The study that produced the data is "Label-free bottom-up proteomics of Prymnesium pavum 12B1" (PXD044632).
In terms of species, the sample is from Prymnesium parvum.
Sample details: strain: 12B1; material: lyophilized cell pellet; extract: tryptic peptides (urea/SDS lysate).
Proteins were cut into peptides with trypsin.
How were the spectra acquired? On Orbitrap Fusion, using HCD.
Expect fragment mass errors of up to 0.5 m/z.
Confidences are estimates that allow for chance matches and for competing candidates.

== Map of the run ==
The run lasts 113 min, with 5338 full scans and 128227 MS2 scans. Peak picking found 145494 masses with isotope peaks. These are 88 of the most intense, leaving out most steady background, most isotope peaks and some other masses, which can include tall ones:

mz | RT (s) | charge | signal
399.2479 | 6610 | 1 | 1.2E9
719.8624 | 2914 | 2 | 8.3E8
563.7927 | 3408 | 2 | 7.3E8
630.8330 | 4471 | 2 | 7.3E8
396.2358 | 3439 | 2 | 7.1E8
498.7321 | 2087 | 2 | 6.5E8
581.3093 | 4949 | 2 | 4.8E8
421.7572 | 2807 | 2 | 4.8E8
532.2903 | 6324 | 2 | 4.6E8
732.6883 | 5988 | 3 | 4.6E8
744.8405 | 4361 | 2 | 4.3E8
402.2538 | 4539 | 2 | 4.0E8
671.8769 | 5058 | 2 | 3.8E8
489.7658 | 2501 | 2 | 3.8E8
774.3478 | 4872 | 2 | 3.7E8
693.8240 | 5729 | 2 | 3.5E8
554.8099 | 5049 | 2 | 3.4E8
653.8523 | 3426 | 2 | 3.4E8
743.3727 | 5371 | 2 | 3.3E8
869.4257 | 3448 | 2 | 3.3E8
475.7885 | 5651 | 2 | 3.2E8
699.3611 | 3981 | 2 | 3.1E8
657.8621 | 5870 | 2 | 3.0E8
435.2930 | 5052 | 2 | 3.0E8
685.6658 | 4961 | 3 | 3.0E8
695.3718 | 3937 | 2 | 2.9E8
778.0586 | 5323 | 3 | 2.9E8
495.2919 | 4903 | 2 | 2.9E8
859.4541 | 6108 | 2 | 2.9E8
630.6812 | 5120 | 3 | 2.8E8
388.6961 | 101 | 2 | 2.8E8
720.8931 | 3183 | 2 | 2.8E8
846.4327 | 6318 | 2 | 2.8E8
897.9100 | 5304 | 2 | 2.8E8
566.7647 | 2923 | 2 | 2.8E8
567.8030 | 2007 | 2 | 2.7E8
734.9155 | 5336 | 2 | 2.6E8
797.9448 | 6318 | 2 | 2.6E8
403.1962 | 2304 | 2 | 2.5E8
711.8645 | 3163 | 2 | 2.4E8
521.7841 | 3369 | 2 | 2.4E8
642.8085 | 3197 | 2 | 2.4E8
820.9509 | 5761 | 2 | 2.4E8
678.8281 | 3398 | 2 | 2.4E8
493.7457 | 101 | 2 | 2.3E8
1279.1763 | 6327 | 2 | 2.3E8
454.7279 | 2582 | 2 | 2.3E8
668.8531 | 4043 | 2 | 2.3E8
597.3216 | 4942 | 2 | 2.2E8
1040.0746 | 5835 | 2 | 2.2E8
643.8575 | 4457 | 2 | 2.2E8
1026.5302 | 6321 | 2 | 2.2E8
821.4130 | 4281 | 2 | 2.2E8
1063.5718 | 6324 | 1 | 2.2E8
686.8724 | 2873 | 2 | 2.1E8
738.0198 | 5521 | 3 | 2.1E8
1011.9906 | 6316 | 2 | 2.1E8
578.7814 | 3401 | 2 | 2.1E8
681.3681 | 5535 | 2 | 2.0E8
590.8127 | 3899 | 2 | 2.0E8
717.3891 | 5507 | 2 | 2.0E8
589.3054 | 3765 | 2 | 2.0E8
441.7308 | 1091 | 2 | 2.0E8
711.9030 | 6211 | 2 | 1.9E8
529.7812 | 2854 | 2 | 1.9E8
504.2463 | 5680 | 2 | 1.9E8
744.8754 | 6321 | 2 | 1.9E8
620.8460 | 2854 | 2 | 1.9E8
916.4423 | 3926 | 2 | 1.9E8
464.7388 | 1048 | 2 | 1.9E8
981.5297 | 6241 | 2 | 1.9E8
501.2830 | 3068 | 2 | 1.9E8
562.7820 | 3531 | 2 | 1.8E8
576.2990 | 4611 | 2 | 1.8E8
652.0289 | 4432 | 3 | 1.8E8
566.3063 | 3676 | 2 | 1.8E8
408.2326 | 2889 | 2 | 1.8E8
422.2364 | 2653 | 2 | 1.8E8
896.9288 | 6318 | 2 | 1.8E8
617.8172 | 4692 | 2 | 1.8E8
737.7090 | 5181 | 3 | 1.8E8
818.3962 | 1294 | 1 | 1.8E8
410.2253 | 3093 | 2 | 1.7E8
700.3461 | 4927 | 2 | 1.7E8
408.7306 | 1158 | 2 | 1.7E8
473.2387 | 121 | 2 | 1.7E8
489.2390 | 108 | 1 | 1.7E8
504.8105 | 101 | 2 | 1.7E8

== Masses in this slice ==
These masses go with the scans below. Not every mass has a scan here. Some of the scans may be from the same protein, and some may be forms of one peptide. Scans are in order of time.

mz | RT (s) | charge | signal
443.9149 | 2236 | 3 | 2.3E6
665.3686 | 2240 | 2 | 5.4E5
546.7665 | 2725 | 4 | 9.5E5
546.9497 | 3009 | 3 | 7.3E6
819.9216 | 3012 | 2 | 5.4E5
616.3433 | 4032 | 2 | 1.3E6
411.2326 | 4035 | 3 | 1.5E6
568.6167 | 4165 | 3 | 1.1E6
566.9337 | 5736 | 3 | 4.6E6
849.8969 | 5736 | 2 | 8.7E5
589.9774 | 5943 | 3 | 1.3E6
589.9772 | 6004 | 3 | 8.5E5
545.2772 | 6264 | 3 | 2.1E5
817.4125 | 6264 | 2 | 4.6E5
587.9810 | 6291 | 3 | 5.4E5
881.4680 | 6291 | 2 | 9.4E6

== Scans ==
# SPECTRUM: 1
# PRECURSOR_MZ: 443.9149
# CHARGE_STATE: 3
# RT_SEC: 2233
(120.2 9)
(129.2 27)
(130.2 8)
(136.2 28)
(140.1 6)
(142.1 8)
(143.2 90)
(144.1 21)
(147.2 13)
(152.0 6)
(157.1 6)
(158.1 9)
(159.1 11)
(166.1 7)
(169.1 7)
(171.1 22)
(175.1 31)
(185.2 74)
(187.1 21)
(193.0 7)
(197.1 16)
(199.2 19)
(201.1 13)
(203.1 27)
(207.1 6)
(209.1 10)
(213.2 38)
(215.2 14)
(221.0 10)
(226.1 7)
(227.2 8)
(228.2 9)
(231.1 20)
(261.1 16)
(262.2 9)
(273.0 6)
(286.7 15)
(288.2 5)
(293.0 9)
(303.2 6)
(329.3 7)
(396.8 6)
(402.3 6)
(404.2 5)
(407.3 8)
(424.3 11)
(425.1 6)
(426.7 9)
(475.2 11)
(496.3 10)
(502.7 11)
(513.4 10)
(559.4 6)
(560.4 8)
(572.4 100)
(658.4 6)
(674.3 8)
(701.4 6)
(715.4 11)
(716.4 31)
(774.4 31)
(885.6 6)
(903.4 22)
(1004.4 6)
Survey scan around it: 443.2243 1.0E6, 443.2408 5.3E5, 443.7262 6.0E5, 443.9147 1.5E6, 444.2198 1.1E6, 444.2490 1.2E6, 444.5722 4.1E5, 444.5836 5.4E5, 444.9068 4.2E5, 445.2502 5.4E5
Sequence: VLLTESDPATKR
Certainty: confident, 99%
Other contenders: none
Protein: Coatomer subunit beta (AB1Y20_001999, A0AB34JA88)
Assignments: y2(2+) at 152.0, y1-H2O at 157.1, y1-NH3 at 158.1, y1 at 175.1, a2 at 185.2, b2 at 213.2, y5(2+) at 286.7, y2 at 303.2, y3 at 404.2, y4 at 475.2, y9(2+) at 502.7, y10(2+) at 559.4, y5 at 572.4, y7 at 774.4, y8 at 903.4, y9 at 1004.4

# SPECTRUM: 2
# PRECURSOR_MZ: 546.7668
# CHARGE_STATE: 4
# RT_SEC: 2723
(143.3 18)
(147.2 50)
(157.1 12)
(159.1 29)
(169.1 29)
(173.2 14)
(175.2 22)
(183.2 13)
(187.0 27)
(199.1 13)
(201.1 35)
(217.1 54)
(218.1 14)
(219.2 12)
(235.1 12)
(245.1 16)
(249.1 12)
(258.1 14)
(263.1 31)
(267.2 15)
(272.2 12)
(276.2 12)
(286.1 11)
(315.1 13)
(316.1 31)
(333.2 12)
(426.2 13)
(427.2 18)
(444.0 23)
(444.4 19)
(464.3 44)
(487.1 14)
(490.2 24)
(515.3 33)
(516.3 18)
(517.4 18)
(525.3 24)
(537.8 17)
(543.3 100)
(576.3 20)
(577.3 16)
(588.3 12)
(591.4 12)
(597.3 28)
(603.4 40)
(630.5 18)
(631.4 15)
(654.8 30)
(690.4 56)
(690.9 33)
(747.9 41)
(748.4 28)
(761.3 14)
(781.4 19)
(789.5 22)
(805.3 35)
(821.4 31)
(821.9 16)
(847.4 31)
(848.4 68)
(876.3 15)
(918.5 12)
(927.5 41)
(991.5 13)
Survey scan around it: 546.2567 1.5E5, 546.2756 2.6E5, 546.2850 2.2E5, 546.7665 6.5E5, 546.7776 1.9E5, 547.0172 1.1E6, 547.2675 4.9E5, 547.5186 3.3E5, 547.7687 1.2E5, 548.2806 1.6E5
Sequence: KGEEVFDADEHPRPTSLEK
Certainty: confident, 99%
Other contenders: none
Protein: Uncharacterized protein (AB1Y20_002845, A0AB34JAB4)
Assignments: y1 at 147.2, b2-NH3 at 169.1, b5(2+) at 272.2, y2 at 276.2, b3 at 315.1, b4-NH3 at 427.2, b4 at 444.4, y8(2+) at 464.3, b5-H2O at 525.3, b5 at 543.3, y5 at 577.3, y10(2+) at 597.3, y11(2+) at 654.8, b6 or y12(2+) at 690.4, y13(2+) at 747.9, b7 at 805.3, y14(2+) at 821.4, y8 at 927.5, b9 at 991.5

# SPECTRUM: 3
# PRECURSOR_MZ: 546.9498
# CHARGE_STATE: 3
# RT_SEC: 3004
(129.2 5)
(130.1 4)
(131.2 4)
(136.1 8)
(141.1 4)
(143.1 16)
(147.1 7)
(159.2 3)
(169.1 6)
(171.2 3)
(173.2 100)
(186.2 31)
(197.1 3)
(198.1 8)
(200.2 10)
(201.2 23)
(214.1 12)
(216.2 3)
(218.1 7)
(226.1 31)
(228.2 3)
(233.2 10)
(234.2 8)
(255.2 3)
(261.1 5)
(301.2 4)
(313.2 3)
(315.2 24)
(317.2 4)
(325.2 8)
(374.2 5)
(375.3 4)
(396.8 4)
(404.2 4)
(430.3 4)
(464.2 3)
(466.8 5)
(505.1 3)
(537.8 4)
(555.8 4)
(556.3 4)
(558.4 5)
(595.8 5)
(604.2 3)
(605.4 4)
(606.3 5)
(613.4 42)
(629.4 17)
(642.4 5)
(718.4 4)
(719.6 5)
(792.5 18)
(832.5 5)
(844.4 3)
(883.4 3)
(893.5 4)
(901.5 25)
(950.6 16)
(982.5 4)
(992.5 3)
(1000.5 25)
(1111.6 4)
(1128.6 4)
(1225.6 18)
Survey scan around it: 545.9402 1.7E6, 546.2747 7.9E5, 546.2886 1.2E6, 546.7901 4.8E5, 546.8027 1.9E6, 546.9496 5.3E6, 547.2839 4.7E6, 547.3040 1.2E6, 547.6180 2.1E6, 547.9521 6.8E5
Sequence: TVNVPQVGSDHTGLSK
Certainty: confident, 99%
Other contenders: none
Protein: V-type proton ATPase subunit D (AB1Y20_008742, A0AB34IR72)
Assignments: y1-H2O at 129.2, y1 at 147.1, a2 at 173.2, b2 at 201.2, y2-H2O at 216.2, b3 at 315.2, y4 at 404.2, y11-H2O(2+) at 555.8, y12(2+) at 613.4, y6 at 642.4, y8 at 844.4, y9 at 901.5, y10-H2O at 982.5, y10 at 1000.5, y11-NH3 at 1111.6, y11 at 1128.6, y12 at 1225.6

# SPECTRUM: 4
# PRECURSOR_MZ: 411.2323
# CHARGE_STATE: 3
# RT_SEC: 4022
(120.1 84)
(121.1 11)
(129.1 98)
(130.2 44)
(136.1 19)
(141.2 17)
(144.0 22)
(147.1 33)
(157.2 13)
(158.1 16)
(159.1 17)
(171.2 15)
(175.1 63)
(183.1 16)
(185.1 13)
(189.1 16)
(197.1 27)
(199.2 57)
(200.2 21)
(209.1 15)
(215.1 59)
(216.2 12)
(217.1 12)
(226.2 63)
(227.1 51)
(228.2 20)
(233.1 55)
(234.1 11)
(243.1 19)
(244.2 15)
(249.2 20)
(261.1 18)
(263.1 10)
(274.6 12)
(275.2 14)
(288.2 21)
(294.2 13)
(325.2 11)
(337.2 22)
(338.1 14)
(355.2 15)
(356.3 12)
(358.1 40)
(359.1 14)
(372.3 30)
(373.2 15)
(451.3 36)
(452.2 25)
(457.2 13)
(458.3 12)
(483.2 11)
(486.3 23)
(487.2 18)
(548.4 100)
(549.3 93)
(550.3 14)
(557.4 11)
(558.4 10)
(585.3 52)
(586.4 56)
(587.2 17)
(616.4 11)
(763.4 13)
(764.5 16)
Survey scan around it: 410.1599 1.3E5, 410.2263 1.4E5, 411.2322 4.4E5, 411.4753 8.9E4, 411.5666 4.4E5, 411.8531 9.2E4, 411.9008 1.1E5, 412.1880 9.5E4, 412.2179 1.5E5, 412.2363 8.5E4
Sequence: KPEMVVPYLR
Certainty: confident, 99%
Other contenders: none
Protein: ABC transporter domain-containing protein (AB1Y20_005507, A0AB34J6F6)
Assignments: Y immonium at 136.1, y1-NH3 at 158.1, y1 at 175.1, b2-NH3 at 209.1, b2 at 226.2, y2 at 288.2, b3-H2O at 337.2, b3 at 355.2, y3 at 451.3, b4 at 486.3, y4 at 548.4, b5 at 585.3

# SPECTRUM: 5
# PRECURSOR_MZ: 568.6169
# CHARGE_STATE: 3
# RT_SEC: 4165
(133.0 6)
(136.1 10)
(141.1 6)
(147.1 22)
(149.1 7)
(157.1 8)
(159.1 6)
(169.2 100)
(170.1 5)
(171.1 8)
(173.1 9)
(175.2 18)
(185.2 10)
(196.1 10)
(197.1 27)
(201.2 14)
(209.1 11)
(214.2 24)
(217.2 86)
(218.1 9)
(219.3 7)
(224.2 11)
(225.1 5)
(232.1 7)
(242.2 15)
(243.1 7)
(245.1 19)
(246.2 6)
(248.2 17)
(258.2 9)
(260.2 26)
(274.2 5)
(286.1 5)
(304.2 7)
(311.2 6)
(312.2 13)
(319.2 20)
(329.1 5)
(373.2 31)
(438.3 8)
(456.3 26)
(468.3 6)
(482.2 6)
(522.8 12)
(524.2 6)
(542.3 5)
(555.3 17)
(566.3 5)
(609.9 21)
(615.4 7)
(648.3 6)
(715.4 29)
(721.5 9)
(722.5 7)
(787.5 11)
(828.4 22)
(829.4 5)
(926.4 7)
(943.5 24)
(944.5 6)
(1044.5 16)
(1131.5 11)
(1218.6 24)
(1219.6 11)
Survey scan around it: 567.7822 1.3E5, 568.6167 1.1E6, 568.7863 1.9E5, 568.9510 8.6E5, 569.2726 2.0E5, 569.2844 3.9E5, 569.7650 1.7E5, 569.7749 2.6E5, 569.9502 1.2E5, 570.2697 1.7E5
Sequence: LMQLSSTDLC[+57.0215]VHATK
Certainty: confident, 99%
Other contenders: none
Protein: Uncharacterized protein (AB1Y20_002845, A0AB34JAB4)
Assignments: y1 at 147.1, a2 at 217.2, b2 at 245.1, y2 at 248.2, y3 at 319.2, b3 at 373.2, y4-H2O at 438.3, y4 at 456.3, b4-H2O at 468.3, y9(2+) at 522.8, y5 at 555.3, y11(2+) at 609.9, y6 at 715.4, y13-H2O(2+) at 721.5, y7 at 828.4, y7 13C at 829.4, y8-NH3 at 926.4, y8 at 943.5, y8 13C at 944.5, y9 at 1044.5, y10 at 1131.5, y11 at 1218.6, y11 13C at 1219.6

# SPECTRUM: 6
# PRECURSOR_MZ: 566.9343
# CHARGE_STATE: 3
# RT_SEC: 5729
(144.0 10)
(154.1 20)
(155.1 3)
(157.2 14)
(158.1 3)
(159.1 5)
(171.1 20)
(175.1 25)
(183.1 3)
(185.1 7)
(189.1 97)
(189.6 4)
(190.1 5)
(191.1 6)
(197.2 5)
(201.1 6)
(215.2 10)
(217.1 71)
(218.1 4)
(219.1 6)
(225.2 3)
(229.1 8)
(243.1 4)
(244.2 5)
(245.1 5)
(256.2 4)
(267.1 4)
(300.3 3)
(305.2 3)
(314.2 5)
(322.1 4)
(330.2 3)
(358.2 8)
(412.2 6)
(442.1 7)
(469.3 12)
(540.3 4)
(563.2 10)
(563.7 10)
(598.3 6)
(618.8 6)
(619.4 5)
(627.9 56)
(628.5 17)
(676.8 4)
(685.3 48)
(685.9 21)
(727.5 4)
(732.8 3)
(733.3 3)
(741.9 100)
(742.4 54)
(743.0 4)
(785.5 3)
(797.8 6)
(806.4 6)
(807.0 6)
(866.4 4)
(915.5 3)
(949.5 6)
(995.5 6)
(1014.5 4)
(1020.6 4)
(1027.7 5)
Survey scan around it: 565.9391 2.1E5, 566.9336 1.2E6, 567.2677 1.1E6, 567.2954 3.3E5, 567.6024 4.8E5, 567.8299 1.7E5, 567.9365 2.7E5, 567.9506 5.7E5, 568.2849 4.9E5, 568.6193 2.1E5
Sequence: SELDELEREEFFR
Certainty: confident, 99%
Other contenders: none
Protein: V-type proton ATPase subunit D (AB1Y20_008742, A0AB34IR72)
Assignments: y1-H2O at 157.2, y1 at 175.1, a2 at 189.1, b2 at 217.1, y2 at 322.1, b3 at 330.2, y3 at 469.3, y8(2+) at 563.2, y4 at 598.3, y9(2+) at 627.9, y10(2+) at 685.3, y5 at 727.5, y11(2+) at 741.9, y12(2+) at 806.4

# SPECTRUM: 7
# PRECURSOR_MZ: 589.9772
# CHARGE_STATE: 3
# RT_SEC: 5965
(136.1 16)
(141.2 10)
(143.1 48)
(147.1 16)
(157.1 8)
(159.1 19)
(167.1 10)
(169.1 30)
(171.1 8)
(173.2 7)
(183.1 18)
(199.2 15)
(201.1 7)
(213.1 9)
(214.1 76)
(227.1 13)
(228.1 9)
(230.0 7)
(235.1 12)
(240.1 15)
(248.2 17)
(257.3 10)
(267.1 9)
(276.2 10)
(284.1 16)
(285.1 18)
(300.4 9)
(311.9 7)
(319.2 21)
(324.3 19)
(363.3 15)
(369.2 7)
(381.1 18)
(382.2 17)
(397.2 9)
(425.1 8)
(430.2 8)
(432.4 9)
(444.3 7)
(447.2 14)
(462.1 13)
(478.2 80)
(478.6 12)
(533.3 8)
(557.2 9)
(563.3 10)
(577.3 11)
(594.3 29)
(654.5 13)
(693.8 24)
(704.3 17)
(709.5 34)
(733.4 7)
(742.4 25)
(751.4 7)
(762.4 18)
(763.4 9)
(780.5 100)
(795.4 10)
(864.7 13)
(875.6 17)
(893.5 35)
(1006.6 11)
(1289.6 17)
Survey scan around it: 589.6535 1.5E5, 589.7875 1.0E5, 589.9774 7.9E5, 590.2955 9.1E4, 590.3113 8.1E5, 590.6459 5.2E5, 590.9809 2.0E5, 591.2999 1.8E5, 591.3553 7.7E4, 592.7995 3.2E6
Sequence: AAAAPPPADLIADFQATK
Certainty: confident, 99%
Other contenders: none
Protein: V-type proton ATPase subunit D (AB1Y20_008742, A0AB34IR72)
Assignments: b2 at 143.1, y1 at 147.1, b3 at 214.1, y2-H2O at 230.0, y2 at 248.2, b4-H2O at 267.1, b4 at 285.1, y3 at 319.2, y4-NH3 at 430.2, y4 or y8(2+) at 447.2, y5-NH3 at 577.3, y5 at 594.3, y13(2+) at 693.8, y6 at 709.5, y14-H2O(2+) at 733.4, y14(2+) at 742.4, b9 at 762.4, y7 at 780.5, b10 or y8-H2O at 875.6, y8 at 893.5, y9 at 1006.6, y12 at 1289.6

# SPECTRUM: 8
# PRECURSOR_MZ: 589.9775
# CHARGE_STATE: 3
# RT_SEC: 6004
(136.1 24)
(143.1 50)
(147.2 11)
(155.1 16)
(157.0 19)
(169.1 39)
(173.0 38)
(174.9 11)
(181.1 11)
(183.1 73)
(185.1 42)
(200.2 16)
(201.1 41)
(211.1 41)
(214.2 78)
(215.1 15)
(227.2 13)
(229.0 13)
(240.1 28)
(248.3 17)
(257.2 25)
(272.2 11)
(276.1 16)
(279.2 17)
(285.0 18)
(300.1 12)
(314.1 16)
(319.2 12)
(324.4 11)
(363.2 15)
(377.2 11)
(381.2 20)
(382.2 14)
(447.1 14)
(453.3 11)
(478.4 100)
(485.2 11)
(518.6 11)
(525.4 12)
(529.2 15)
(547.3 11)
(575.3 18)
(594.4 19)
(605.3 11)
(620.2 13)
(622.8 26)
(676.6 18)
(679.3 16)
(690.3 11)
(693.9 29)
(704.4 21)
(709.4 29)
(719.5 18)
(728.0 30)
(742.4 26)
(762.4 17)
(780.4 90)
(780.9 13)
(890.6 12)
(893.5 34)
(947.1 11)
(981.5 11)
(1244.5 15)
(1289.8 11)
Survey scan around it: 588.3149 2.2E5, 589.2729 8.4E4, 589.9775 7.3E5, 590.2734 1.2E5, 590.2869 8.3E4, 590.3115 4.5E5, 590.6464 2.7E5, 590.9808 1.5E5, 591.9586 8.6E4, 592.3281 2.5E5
Same precursor as scan 7. Shared peaks include scan 7's y3, y5, y6, y7, y8, y12, y13(2+) and y14(2+).
Sequence: AAAAPPPADLIADFQATK
Certainty: confident, 99%
Other contenders: none
Protein: V-type proton ATPase subunit D (AB1Y20_008742, A0AB34IR72)
Assignments: b2 at 143.1, y1 at 147.2, b3 at 214.2, y2 at 248.3, a4 at 257.2, b4 at 285.0, y3 at 319.2, y5 at 594.4, y13(2+) at 693.9, y6 at 709.4, y14(2+) at 742.4, b9 at 762.4, y7 at 780.4, y8 at 893.5, y12 at 1289.8

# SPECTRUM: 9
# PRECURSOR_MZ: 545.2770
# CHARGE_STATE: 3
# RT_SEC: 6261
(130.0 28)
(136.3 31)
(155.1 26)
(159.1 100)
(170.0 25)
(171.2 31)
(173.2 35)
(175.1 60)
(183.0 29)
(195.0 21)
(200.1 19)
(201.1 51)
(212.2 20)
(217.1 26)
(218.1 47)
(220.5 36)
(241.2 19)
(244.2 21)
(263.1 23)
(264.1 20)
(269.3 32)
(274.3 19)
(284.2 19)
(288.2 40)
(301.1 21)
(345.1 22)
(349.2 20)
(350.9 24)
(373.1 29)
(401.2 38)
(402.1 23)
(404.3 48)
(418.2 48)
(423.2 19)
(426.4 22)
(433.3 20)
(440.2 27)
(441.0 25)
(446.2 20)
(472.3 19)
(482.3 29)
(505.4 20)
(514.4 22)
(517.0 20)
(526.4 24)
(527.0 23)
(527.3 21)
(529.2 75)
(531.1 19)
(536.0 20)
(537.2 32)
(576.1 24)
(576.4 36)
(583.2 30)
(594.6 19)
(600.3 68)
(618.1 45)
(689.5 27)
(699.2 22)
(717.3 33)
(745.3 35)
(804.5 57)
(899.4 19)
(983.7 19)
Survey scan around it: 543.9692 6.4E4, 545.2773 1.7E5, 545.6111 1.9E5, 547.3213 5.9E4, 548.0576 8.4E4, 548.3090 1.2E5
Sequence: EAAM[+15.9949]QAVIDLATWAK
Certainty: confident, 99%
Other contenders: none
Protein: ABC transporter domain-containing protein (AB1Y20_005507, A0AB34J6F6)
Assignments: W immonium at 159.1, a2 at 173.2, y2-H2O at 200.1, b2 at 201.1, y2 at 218.1, a3 at 244.2, b4-H2O at 401.2, y3 at 404.3, y4 at 505.4, y5 at 576.4, y6 at 689.5, b7 or y13(2+) at 717.3, y7 at 804.5

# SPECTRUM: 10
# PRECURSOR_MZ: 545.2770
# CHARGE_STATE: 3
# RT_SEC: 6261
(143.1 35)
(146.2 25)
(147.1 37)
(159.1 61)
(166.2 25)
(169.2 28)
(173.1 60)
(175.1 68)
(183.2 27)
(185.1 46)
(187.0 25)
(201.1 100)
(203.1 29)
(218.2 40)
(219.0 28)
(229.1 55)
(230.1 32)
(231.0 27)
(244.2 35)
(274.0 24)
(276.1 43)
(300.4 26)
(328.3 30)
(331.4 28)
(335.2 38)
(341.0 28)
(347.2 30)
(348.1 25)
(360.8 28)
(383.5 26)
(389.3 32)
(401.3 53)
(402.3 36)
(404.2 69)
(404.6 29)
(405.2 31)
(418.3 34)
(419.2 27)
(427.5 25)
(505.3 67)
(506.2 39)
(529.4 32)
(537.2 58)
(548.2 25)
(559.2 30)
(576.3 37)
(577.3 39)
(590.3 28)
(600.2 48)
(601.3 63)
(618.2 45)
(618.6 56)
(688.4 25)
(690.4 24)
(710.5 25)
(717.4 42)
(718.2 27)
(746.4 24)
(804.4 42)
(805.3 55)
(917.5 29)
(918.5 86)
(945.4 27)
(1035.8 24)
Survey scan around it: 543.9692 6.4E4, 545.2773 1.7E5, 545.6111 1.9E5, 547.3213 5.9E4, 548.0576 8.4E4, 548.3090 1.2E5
The same precursor as scan 9 and at about the same time. The peaks in common include scan 9's b2, y2, y3, y4, y5 and y7.
Sequence: EAAM[+15.9949]QAVIDLATWAK
Certainty: confident, 99%
Other contenders: none
Protein: ABC transporter domain-containing protein (AB1Y20_005507, A0AB34J6F6)
Assignments: y1 at 147.1, W immonium at 159.1, a2 at 173.1, b2-H2O at 183.2, b2 at 201.1, y2 at 218.2, a3 at 244.2, y3 at 404.2, y4 at 505.3, y5 at 576.3, a6 at 590.3, b6-H2O at 600.2, b6 at 618.2, b7 or y13(2+) at 717.4, y7 at 804.4, y8 at 917.5, b9 at 945.4

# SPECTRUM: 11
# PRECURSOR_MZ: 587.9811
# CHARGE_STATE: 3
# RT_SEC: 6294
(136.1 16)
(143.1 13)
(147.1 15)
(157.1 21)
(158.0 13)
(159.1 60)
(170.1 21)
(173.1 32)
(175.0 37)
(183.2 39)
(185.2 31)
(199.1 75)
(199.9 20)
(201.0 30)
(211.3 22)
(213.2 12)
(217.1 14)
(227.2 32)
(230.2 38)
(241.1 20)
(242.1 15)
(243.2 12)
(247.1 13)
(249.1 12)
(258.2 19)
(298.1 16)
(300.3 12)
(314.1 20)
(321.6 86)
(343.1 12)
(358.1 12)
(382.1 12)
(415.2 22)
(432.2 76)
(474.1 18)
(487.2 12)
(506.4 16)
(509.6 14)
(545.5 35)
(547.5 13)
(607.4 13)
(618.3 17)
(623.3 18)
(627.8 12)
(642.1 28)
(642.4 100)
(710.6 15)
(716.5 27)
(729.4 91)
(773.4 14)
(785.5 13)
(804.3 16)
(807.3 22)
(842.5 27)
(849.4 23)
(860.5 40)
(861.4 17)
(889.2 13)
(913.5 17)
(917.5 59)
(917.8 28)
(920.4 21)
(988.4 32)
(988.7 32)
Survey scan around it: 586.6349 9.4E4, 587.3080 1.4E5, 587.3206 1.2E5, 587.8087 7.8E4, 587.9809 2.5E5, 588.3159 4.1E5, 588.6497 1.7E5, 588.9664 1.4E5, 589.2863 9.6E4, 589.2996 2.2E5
Sequence: LLSGSFEDAISPIGSIR
Certainty: confident, 99%
Other contenders: none
Protein: Intraflagellar transport protein 122 homolog (AB1Y20_010272, A0AB34K4D8)
Assignments: y1-H2O at 157.1, y1 at 175.0, a2 at 199.1, b2 at 227.2, y4-NH3 at 415.2, y4 at 432.2, y5 at 545.5, y6 at 642.4, y7 at 729.4, b16-H2O(2+) at 785.5, y8 at 842.5, b8 at 849.4, y9 at 913.5, b9 at 920.4

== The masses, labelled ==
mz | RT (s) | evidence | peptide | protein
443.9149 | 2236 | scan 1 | VLLTESDPATKR | Coatomer subunit beta (A0AB34JA88)
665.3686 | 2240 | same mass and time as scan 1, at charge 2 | VLLTESDPATKR | Coatomer subunit beta (A0AB34JA88)
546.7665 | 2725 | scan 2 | KGEEVFDADEHPRPTSLEK | Uncharacterized protein (A0AB34JAB4)
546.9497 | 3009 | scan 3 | TVNVPQVGSDHTGLSK | V-type proton ATPase subunit D (A0AB34IR72)
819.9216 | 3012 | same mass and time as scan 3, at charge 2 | TVNVPQVGSDHTGLSK | V-type proton ATPase subunit D (A0AB34IR72)
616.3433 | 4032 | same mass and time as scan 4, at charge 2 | KPEMVVPYLR | ABC transporter domain-containing protein (A0AB34J6F6)
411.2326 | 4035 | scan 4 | KPEMVVPYLR | ABC transporter domain-containing protein (A0AB34J6F6)
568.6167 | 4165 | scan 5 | LMQLSSTDLC[+57.0215]VHATK | Uncharacterized protein (A0AB34JAB4)
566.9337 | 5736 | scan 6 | SELDELEREEFFR | V-type proton ATPase subunit D (A0AB34IR72)
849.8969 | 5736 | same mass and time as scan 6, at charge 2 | SELDELEREEFFR | V-type proton ATPase subunit D (A0AB34IR72)
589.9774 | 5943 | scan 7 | AAAAPPPADLIADFQATK | V-type proton ATPase subunit D (A0AB34IR72)
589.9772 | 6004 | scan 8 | AAAAPPPADLIADFQATK | V-type proton ATPase subunit D (A0AB34IR72)
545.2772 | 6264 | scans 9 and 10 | EAAM[+15.9949]QAVIDLATWAK | ABC transporter domain-containing protein (A0AB34J6F6)
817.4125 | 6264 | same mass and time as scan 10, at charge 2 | EAAM[+15.9949]QAVIDLATWAK | ABC transporter domain-containing protein (A0AB34J6F6)
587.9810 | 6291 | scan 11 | LLSGSFEDAISPIGSIR | Intraflagellar transport protein 122 homolog (A0AB34K4D8)
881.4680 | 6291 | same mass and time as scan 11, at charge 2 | LLSGSFEDAISPIGSIR | Intraflagellar transport protein 122 homolog (A0AB34K4D8)

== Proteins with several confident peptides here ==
- Scans 2 and 5: 2 peptides of Uncharacterized protein (AB1Y20_002845, A0AB34JAB4). These scans cover residues 22-36 and 212-230 of its 395 residues.
- Scans 3, 6, 7 and 8: 3 peptides of V-type proton ATPase subunit D (AB1Y20_008742, A0AB34IR72). These scans cover residues 112-127, 190-202 and 226-243 of its 251 residues.
- Scans 4, 9 and 10: 2 peptides of ABC transporter domain-containing protein (AB1Y20_005507, A0AB34J6F6). These scans cover residues 44-58 and 355-364 of its 1045 residues.